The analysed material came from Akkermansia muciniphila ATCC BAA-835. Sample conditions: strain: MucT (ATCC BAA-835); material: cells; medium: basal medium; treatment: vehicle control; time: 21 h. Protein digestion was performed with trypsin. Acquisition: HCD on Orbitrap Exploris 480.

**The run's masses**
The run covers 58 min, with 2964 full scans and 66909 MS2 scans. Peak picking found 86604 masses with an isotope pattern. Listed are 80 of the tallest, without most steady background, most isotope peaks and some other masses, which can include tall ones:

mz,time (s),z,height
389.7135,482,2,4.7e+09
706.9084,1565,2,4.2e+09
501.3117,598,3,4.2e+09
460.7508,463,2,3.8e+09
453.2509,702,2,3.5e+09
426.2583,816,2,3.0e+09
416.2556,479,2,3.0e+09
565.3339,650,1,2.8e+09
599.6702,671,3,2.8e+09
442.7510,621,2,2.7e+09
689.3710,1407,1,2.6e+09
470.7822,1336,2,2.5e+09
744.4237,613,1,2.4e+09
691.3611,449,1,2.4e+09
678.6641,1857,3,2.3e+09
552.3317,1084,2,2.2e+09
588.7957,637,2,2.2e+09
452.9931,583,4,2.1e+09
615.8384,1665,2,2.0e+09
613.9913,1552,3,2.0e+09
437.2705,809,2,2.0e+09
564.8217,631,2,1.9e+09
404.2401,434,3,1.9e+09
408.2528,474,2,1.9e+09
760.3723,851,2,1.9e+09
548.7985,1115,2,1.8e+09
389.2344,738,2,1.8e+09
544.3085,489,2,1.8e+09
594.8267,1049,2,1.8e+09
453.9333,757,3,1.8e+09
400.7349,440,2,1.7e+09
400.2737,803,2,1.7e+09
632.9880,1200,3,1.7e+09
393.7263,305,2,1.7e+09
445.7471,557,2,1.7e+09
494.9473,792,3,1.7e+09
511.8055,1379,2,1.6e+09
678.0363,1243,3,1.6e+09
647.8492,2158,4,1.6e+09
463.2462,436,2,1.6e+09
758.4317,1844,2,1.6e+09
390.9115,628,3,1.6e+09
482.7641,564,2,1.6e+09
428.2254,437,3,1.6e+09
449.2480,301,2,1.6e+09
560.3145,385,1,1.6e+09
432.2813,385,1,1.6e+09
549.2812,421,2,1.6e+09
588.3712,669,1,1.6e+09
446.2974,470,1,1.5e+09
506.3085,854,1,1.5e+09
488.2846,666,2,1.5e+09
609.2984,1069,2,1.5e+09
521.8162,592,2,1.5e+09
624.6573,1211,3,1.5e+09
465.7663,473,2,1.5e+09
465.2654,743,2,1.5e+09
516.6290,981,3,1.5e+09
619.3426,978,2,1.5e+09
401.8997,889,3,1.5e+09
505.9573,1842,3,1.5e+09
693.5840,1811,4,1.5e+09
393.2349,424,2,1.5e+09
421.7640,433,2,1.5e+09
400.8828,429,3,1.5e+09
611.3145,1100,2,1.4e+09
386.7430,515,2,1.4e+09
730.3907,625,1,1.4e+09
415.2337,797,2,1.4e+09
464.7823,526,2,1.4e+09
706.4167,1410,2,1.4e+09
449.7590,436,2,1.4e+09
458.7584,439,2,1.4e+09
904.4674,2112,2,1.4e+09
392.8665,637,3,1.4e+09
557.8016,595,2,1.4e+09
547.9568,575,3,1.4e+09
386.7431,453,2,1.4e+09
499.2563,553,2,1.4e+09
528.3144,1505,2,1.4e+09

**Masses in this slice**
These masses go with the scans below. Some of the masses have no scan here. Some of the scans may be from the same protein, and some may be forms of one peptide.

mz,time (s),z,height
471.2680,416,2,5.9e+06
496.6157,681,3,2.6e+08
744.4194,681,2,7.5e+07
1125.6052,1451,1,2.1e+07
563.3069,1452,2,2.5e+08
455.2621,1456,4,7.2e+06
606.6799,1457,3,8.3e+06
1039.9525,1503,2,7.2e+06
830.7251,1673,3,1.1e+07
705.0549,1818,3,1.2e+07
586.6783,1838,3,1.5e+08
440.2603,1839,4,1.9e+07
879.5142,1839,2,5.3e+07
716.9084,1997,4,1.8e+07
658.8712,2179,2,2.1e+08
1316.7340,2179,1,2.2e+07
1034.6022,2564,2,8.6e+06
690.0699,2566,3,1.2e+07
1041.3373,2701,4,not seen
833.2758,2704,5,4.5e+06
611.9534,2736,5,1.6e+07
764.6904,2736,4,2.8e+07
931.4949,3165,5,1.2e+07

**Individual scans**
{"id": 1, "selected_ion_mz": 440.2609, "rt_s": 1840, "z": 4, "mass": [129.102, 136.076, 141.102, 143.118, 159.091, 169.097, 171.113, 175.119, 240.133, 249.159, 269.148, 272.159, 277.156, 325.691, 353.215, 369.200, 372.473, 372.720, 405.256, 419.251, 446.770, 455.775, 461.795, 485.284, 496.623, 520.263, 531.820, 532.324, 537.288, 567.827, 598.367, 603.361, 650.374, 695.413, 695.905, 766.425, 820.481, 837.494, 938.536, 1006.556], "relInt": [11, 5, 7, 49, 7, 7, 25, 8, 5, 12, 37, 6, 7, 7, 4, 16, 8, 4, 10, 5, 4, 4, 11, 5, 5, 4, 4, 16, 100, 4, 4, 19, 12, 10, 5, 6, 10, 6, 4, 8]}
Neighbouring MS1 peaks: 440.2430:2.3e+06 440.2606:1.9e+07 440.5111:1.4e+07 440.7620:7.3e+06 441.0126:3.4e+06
Best hit: GLTPAALKWGILPAGHR, probability 0.99
From: Methionine--tRNA ligase (Amuc_2103, B2UPN4)
Fragment matches:
PA-CO internal 141.10
a2 143.12
Imm-W 159.09
PA internal 169.10
b2 171.11
y1 175.12
PAA internal 240.13
y5++ 269.15
b3 272.16
y6++ 325.69
PAAL internal 353.22
y3 369.20
y14++++ 372.47
y14++++ M+1 372.72
LKWG internal 485.28
y5-NH3 520.26
y5 537.29
y10++ 567.83
y6 650.37
b14++ 695.41
y8 820.48
b9 938.54
y9 1006.56

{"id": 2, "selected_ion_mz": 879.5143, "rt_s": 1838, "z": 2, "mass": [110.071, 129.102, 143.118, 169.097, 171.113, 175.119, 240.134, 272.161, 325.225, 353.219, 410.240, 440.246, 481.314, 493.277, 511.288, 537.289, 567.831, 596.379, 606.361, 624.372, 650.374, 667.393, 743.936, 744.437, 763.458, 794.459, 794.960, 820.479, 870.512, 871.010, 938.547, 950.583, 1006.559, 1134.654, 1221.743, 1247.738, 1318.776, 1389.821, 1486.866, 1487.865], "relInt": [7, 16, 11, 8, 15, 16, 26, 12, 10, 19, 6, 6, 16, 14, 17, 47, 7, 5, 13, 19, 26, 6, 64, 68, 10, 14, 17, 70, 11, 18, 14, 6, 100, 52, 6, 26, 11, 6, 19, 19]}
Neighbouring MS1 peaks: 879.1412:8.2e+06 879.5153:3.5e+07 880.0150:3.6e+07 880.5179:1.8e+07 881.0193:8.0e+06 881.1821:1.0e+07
Same neutral mass as scan 1, in a different charge state and at about the same time. Recurring here: scan 1's b3, b9, y1, y5, y6, y8, y9 and y10++.
Best hit: GLTPAALKWGILPAGHR, probability 0.99
From: Methionine--tRNA ligase (Amuc_2103, B2UPN4)
Fragment matches:
Imm-H 110.07
a2 143.12
PA internal 169.10
b2 171.11
y1 175.12
PAA internal 240.13
b3 272.16
PAAL internal 353.22
b5 440.25
PAALK internal 481.31
b6-H2O 493.28
b6 511.29
y5 537.29
y10++ 567.83
a7 596.38
b7-H2O 606.36
b7 624.37
y6 650.37
PAALKW internal 667.39
y14++ 743.94
y14++ M+1 744.44
y7 763.46
y15++ 794.46
y15++ M+1 794.96
y8 820.48
p-H2O++ 870.51
p-H2O++ M+1 871.01
b9 938.55
y9 1006.56
y10 1134.65
b12 1221.74
y11 1247.74
b14 1389.82
y14 1486.87
y14 M+1 1487.87

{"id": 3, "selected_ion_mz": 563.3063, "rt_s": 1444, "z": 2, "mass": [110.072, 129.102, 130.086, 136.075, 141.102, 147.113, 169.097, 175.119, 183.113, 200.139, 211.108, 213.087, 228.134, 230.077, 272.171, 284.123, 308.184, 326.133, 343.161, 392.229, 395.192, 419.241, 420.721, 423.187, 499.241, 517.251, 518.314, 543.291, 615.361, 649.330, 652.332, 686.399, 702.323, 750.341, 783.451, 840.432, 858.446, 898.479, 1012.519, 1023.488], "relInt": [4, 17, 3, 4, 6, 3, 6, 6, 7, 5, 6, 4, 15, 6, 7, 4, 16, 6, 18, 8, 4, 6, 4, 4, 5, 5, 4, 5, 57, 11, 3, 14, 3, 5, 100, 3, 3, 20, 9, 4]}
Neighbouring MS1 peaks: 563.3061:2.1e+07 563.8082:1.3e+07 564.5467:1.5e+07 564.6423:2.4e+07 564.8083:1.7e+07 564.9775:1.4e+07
Best hit: INDPAPVFPR, probability 0.99
From: Methionine--tRNA ligase (Amuc_2103, B2UPN4)
Fragment matches:
PA-CO internal 141.10
PA internal 169.10
y1 175.12
a2 200.14
b2-NH3 211.11
DP internal 213.09
b2 228.13
ND internal 230.08
y2 272.17
DPA internal 284.12
y5++ 308.18
b3-NH3 326.13
b3 343.16
y7++ 392.23
y3 419.24
b4-NH3 423.19
y4 518.31
y5 615.36
y6 686.40
y7 783.45
y8 898.48
y9 1012.52

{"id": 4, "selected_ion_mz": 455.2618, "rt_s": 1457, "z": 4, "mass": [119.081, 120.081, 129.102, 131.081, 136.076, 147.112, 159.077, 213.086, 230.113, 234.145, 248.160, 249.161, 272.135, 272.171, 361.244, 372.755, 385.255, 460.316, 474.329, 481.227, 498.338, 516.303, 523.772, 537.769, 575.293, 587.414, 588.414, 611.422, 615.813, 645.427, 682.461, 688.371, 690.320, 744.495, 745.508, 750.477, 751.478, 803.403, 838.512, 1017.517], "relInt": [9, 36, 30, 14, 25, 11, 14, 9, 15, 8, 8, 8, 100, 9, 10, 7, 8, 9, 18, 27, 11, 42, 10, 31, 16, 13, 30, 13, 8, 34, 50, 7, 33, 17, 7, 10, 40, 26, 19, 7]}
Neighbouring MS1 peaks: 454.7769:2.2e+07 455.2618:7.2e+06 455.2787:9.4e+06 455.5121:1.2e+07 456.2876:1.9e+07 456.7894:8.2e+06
Best hit: RDPRYDSALVGKLISK, probability 0.99
From: Small ribosomal subunit protein uS7 (rpsG, B2UMU3)
Fragment matches:
y1-H2O 129.10
Imm-Y 136.08
y1 147.11
DP internal 213.09
y2 234.15
b2 272.14
y7++ 372.76
y4 460.32
b8++ 481.23
y14+++ 516.30
b9++ 537.77
b11++ 615.81
y6 645.43
PRYDSA internal 690.32
y7 744.50
Probably co-isolated: ASYIILTK, charge 2, m/z 454.78; its peaks: b2 159.08, y2 248.16, y3 361.24, y4 474.33, y5 587.41, y6 750.48

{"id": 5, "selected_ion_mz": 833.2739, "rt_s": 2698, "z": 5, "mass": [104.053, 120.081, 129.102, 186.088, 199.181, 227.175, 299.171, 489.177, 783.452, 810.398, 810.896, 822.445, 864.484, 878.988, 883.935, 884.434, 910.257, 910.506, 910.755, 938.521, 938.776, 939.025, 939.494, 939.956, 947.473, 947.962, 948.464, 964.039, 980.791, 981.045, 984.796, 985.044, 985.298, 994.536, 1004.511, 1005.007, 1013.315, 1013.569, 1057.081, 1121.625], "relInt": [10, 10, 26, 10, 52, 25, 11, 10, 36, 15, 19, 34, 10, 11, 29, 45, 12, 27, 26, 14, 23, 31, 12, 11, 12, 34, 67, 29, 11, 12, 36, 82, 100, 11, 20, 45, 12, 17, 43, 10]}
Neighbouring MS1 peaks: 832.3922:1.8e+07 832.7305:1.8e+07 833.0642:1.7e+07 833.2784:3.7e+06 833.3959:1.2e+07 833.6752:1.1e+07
Best hit: ILGQLNAGDLFRGLTPAALKWGILPAGHRINDPAPVFPR, probability 0.60; or another sequence or form, probability 0.40
From: Methionine--tRNA ligase (Amuc_2103, B2UPN4), if the peptide is right
Fragment matches:
Imm-F 120.08
a2 199.18
b2 227.18
LGQ internal 299.17
y7 783.45
y15++ 822.45
y16++ 878.99
y18++ 964.04
y19++ 1057.08

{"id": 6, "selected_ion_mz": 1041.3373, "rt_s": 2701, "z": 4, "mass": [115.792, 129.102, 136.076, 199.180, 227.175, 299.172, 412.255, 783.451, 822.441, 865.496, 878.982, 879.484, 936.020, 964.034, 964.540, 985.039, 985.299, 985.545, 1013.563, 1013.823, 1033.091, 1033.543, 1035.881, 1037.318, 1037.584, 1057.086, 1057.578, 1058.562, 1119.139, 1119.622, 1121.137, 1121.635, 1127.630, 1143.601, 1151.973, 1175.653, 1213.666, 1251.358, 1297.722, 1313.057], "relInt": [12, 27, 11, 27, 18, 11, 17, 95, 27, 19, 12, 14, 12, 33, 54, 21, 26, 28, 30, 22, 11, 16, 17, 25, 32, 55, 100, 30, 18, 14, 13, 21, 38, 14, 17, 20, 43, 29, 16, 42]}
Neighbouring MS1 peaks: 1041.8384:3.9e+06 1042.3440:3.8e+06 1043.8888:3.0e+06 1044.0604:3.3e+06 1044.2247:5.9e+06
Best hit: ILGQLNAGDLFRGLTPAALKWGILPAGHRINDPAPVFPR, probability 0.60; or another sequence or form, probability 0.40
From: Methionine--tRNA ligase (Amuc_2103, B2UPN4), if the peptide is right
Fragment matches:
a2 199.18
b2 227.18
LGQ internal 299.17
b4 412.26
y7 783.45
y15++ 822.44
y16++ 878.98
y16++ M+1 879.48
y18++ 964.03
y18++ M+1 964.54
b37+++ 1297.72

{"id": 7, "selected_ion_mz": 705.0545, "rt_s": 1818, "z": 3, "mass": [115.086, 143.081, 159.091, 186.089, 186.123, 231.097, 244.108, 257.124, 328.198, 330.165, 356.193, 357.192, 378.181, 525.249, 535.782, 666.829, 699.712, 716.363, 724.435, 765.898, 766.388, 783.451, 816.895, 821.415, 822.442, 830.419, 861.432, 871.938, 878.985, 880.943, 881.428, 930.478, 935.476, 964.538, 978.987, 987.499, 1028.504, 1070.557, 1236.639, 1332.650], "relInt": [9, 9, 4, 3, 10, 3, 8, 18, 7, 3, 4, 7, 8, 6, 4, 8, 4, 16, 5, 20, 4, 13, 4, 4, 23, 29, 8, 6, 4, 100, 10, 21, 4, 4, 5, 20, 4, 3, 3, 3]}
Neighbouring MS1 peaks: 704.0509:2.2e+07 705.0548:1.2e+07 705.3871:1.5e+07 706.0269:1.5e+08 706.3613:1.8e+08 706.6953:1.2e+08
Best hit: WGILPAGHRINDPAPVFPR, probability 0.60; or another sequence or form, probability 0.40
From: Methionine--tRNA ligase (Amuc_2103, B2UPN4), if the peptide is right
Fragment matches:
Imm-W 159.09
b2 244.11
b3 357.19
y7 783.45
y15++ 822.44
y16++ 878.99

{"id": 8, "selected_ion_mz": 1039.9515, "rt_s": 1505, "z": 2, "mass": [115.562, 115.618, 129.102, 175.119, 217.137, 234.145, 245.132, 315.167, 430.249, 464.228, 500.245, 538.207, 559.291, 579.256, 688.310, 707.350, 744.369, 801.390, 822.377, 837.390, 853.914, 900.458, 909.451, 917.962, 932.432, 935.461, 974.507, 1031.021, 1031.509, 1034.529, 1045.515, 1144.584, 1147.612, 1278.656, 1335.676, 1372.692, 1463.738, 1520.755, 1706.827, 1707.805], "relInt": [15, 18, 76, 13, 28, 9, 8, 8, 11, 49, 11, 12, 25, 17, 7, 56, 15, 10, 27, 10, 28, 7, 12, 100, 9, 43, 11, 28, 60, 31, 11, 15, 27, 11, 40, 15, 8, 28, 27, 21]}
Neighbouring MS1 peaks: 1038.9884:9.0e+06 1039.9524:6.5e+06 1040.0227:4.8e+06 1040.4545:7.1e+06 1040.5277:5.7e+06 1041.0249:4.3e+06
Best hit: RYCDSVISGAEAYDDEASK, probability 0.60; or another sequence or form, probability 0.40
From: Methionine--tRNA ligase (Amuc_2103, B2UPN4), if the peptide is right
Fragment matches:
y1-H2O 129.10
y2 234.15
b4 538.21
b7 837.39
Probably co-isolated: MIKGEGQGMLVLDKDMSAR, charge 2, m/z 1040.02; its peaks: y1 175.12, b2 245.13, b4 430.25, y4 464.23, b5 559.29, y5 579.26, y6 707.35, b7 744.37, b8 801.39, y7 822.38, b9 932.43, y8 935.46, y9 1034.53, b10 1045.52, b11 1144.58, y10 1147.61, y11 1278.66, y12 1335.68, b13 1372.69, y13 1463.74, y14 1520.76, y16 1706.83

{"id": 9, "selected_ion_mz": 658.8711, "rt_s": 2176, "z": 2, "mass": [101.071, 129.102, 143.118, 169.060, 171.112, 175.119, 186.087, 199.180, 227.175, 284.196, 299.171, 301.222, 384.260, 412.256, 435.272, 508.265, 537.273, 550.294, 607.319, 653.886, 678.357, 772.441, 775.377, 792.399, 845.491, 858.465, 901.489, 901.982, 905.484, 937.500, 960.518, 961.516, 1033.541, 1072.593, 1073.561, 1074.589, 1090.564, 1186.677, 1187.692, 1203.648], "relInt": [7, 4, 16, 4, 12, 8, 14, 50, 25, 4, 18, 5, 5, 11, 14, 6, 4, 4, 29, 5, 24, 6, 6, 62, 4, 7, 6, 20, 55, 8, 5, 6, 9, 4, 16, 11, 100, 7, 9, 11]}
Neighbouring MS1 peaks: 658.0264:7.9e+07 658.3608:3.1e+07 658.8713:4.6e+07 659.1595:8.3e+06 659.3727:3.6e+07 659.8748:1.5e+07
Best hit: ILGQLNAGDLFR, probability 0.99
From: Methionine--tRNA ligase (Amuc_2103, B2UPN4)
Fragment matches:
Imm-Q 101.07
LG-CO internal 143.12
LG internal 171.11
y1 175.12
GQ internal 186.09
a2 199.18
b2 227.18
b3 284.20
LGQ internal 299.17
a4 384.26
b4 412.26
y3 435.27
y9-H2O++ 508.27
y10-NH3++ 537.27
y4 550.29
y5 607.32
y6 678.36
y7-NH3 775.38
y7 792.40
y8 905.48
y9 1033.54
y10 1090.56
y11 1203.65

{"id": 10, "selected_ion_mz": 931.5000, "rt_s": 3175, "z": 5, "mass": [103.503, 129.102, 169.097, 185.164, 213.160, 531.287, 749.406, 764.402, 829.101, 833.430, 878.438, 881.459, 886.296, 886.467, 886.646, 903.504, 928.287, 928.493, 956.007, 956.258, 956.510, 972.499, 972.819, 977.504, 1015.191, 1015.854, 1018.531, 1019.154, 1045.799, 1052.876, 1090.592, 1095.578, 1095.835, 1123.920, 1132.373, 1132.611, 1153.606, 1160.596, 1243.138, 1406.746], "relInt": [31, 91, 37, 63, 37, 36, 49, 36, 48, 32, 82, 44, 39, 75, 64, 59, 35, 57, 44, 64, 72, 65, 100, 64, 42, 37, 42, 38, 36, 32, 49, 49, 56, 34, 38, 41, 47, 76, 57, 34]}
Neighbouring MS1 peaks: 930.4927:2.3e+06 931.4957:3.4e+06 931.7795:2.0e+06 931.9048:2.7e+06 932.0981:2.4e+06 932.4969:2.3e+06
Best hit: no confident match

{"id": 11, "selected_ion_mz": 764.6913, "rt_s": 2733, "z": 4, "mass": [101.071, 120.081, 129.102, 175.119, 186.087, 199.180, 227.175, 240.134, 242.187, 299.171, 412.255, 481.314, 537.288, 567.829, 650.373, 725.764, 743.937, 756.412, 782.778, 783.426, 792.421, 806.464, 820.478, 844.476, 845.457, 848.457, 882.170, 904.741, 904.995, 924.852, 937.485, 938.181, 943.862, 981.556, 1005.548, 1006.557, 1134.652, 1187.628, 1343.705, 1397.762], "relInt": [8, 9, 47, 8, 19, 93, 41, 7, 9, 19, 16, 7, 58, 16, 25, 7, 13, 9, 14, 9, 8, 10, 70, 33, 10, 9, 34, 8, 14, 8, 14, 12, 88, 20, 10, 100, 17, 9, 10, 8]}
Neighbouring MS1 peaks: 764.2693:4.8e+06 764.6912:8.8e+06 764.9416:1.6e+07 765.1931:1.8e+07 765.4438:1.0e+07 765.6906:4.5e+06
Against scan 1, the neutral mass is about 1297.72 Da heavier. Recurring here: that scan's y1, y5, y6, y8, y9 and y10++.
Best hit: ILGQLNAGDLFRGLTPAALKWGILPAGHR, probability 0.99
From: Methionine--tRNA ligase (Amuc_2103, B2UPN4)
Fragment matches:
Imm-Q 101.07
Imm-F 120.08
y1 175.12
GQ internal 186.09
a2 199.18
b2 227.18
PAA internal 240.13
LK internal 242.19
LGQ internal 299.17
b4 412.26
PAALK internal 481.31
y5 537.29
y10++ 567.83
y6 650.37
y14++ 743.94
y22+++ 782.78
y23+++ 806.46
y8 820.48
y24+++ 844.48
y25+++ 882.17
y26+++ 924.85
y27+++ 943.86
y28+++ 981.56
y9 1006.56
y10 1134.65

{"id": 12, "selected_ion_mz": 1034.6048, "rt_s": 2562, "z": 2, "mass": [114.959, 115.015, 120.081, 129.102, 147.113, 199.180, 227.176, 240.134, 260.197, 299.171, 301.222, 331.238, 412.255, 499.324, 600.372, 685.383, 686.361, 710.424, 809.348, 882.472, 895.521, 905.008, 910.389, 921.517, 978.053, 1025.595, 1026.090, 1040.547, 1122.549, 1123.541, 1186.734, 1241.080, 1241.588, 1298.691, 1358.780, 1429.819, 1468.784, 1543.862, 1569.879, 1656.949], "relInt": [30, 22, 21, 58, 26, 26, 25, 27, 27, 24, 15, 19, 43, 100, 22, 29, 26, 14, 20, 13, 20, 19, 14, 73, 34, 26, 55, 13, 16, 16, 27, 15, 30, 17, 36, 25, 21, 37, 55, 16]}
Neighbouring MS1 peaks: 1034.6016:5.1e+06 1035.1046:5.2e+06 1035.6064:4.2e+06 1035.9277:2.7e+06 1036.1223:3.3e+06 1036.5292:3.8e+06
Relative to scan 9, this peptide measures about 751.47 Da heavier. Recurring here: scan 9's b2 and b4. Shifted by that mass: scan 9's y3 to 1186.73 (y11 here), y5 to 1358.78 (y13 here), y6 to 1429.82 (y14 here), y7 to 1543.86 (y15 here), y8 to 1656.95 (y16 here).
Best hit: ILGQLNAGDLFRGLTPAALK, probability 0.99
From: Methionine--tRNA ligase (Amuc_2103, B2UPN4)
Fragment matches:
Imm-F 120.08
y1-H2O 129.10
y1 147.11
a2 199.18
b2 227.18
PAA internal 240.13
y2 260.20
LGQ internal 299.17
y3 331.24
b4 412.26
y5 499.32
y6 600.37
b7 710.42
b9 882.47
b18++ 905.01
y18++ 921.52
y19++ 978.05
p-H2O++ 1025.60
p-NH3++ 1026.09
y11 1186.73
y13 1358.78
y14 1429.82
y15 1543.86
b15 1569.88
y16 1656.95

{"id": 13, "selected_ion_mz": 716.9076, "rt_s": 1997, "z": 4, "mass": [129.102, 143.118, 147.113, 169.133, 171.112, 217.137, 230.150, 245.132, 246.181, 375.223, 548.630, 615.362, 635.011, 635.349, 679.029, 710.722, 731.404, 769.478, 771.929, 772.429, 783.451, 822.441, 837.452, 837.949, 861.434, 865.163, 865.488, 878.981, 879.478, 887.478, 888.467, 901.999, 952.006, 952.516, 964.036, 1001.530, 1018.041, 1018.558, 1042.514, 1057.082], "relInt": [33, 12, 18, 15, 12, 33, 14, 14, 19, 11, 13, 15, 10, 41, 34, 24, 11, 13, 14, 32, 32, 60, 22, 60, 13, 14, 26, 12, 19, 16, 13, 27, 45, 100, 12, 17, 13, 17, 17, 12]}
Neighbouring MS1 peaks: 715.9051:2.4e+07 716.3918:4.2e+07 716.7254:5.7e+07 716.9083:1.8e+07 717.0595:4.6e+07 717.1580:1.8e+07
Relative to scan 1, this peptide measures about 1106.59 Da heavier. The peaks in common include scan 1's b2. Shifted by that mass, divided by the ion's charge: scan 1's y5++ to 822.44 (y15++ here), y6++ to 878.98 (y16++ here).
Best hit: GLTPAALKWGILPAGHRINDPAPVFPR, probability 0.90
From: Methionine--tRNA ligase (Amuc_2103, B2UPN4)
Fragment matches:
a2 143.12
b2 171.11
y15+++ 548.63
y5 615.36
y7 783.45
y15++ 822.44
y16++ 878.98
y16++ M+1 879.48
y18++ 964.04
y19++ 1057.08

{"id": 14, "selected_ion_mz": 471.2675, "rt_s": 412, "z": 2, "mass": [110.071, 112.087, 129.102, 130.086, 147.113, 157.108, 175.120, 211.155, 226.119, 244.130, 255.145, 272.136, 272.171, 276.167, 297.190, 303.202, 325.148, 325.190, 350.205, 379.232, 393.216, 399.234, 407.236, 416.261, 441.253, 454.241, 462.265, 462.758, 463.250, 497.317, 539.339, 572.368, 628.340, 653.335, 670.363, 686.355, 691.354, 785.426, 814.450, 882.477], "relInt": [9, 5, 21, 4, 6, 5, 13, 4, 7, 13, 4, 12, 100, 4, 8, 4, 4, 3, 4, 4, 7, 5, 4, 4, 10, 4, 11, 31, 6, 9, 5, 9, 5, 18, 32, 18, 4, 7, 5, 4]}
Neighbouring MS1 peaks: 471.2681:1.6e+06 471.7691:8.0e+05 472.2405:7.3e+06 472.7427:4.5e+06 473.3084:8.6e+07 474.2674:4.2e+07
Best hit: IERRDPR, probability 0.95
From: Small ribosomal subunit protein uS7 (rpsG, B2UMU3)
Fragment matches:
Imm-R-NH3 112.09
y1-H2O 157.11
y1 175.12
y2-NH3 255.15
RD internal 272.14
y2 272.17
y5++ 350.21
b3 399.23
p-H2O++ 462.27
p-NH3++ 462.76
b5-NH3 653.34
b5 670.36

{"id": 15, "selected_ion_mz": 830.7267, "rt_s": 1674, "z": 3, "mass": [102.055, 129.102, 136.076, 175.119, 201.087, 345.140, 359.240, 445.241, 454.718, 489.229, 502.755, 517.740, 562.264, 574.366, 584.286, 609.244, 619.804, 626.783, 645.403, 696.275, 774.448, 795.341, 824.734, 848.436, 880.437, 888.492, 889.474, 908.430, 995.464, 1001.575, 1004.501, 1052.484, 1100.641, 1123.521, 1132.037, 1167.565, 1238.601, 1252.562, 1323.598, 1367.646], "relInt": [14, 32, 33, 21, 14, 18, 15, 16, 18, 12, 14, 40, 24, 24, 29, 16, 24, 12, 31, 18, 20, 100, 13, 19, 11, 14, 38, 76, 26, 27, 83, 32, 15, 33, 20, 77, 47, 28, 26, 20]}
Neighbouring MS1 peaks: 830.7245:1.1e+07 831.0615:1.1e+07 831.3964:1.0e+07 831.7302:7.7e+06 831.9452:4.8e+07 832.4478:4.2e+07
Best hit: RYC[+71.0371]DSVISGAEAYDDEASKALR, probability 0.70; or another sequence or form, probability 0.30
From: Methionine--tRNA ligase (Amuc_2103, B2UPN4), if the peptide is right
Fragment matches:
Imm-E 102.06
Imm-Y 136.08
y1 175.12
AE internal 201.09
SGAE internal 345.14
y3 359.24
y8++ 445.24
b7++ 454.72
b8-H2O++ 489.23
y9++ 502.76
b9-H2O++ 517.74
b10++ 562.26
y5 574.37
y10++ 584.29
b4 609.24
y11++ 619.80
b11++ 626.78
y6 645.40
b5 696.28
y7 774.45
b6 795.34
a7 880.44
y8 889.47
b7 908.43
b8 995.46
y9 1004.50
b9 1052.48
b10 1123.52
y10 1167.57
y11 1238.60
b11 1252.56
b12 1323.60
y12 1367.65

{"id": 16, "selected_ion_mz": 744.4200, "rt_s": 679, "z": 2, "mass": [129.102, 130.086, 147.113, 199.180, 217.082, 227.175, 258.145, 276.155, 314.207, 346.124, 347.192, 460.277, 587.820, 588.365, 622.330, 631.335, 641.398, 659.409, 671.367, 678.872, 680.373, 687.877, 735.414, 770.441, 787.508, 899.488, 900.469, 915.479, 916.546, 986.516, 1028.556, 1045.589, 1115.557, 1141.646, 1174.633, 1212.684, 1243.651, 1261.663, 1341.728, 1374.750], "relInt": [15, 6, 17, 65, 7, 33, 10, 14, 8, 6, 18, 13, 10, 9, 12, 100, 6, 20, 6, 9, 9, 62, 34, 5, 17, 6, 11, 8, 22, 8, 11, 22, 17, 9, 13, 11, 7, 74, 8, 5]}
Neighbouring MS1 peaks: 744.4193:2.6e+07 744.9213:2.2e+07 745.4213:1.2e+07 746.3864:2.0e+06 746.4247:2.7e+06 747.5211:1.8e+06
Best hit: ILSEEEKAKLAEK, probability 0.99
From: Methionine--tRNA ligase (Amuc_2103, B2UPN4)
Fragment matches:
y1-H2O 129.10
y1-NH3 130.09
y1 147.11
a2 199.18
SE internal 217.08
b2 227.18
y2-H2O 258.15
y2 276.16
b3 314.21
SEE internal 346.12
y3 347.19
y4 460.28
y10++ 587.82
y11-H2O++ 622.33
y11++ 631.34
y6-H2O 641.40
y6 659.41
b12++ 671.37
y12-H2O++ 678.87
y12++ 687.88
p-H2O++ 735.41
y7 787.51
b8 900.47
y8 916.55
b9 1028.56
y9 1045.59
b10 1141.65
y10 1174.63
b11 1212.68
y11-H2O 1243.65
y11 1261.66
b12 1341.73
y12 1374.75

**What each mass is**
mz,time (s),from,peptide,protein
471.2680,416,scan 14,IERRDPR,rpsG
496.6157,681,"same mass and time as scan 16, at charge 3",ILSEEEKAKLAEK,Methionine--tRNA ligase (B2UPN4)
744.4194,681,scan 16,ILSEEEKAKLAEK,Methionine--tRNA ligase (B2UPN4)
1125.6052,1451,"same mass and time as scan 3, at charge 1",INDPAPVFPR,Methionine--tRNA ligase (B2UPN4)
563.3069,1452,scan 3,INDPAPVFPR,Methionine--tRNA ligase (B2UPN4)
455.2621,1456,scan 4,RDPRYDSALVGKLISK,rpsG
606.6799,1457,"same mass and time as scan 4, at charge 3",RDPRYDSALVGKLISK,rpsG
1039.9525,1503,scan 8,RYCDSVISGAEAYDDEASK (uncertain),"Methionine--tRNA ligase (B2UPN4), if the peptide is right"
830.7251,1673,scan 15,RYC[+71.0371]DSVISGAEAYDDEASKALR (uncertain),"Methionine--tRNA ligase (B2UPN4), if the peptide is right"
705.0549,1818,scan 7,WGILPAGHRINDPAPVFPR (uncertain),"Methionine--tRNA ligase (B2UPN4), if the peptide is right"
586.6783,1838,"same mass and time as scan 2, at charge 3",GLTPAALKWGILPAGHR,Methionine--tRNA ligase (B2UPN4)
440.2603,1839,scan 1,GLTPAALKWGILPAGHR,Methionine--tRNA ligase (B2UPN4)
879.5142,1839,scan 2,GLTPAALKWGILPAGHR,Methionine--tRNA ligase (B2UPN4)
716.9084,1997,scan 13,GLTPAALKWGILPAGHRINDPAPVFPR,Methionine--tRNA ligase (B2UPN4)
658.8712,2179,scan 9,ILGQLNAGDLFR,Methionine--tRNA ligase (B2UPN4)
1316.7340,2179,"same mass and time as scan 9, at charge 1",ILGQLNAGDLFR,Methionine--tRNA ligase (B2UPN4)
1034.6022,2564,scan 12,ILGQLNAGDLFRGLTPAALK,Methionine--tRNA ligase (B2UPN4)
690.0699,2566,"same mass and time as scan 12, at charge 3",ILGQLNAGDLFRGLTPAALK,Methionine--tRNA ligase (B2UPN4)
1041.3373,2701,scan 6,ILGQLNAGDLFRGLTPAALKWGILPAGHRINDPAPVFPR (uncertain),"Methionine--tRNA ligase (B2UPN4), if the peptide is right"
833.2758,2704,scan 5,ILGQLNAGDLFRGLTPAALKWGILPAGHRINDPAPVFPR (uncertain),"Methionine--tRNA ligase (B2UPN4), if the peptide is right"
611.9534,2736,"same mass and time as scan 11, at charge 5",ILGQLNAGDLFRGLTPAALKWGILPAGHR,Methionine--tRNA ligase (B2UPN4)
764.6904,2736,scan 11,ILGQLNAGDLFRGLTPAALKWGILPAGHR,Methionine--tRNA ligase (B2UPN4)
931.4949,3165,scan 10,not assigned,-

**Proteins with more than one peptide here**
- Scans 1, 2, 3, 9, 11, 12, 13 and 16: 7 peptides of Methionine--tRNA ligase (Amuc_2103, B2UPN4). These scans cover residues 490-541 of its 550 residues. Scans 5, 6, 7, 8 and 15 may belong here too.
- Scans 4 and 14: 2 peptides of Small ribosomal subunit protein uS7 (rpsG, B2UMU3). These scans cover residues 11-29 of its 157 residues.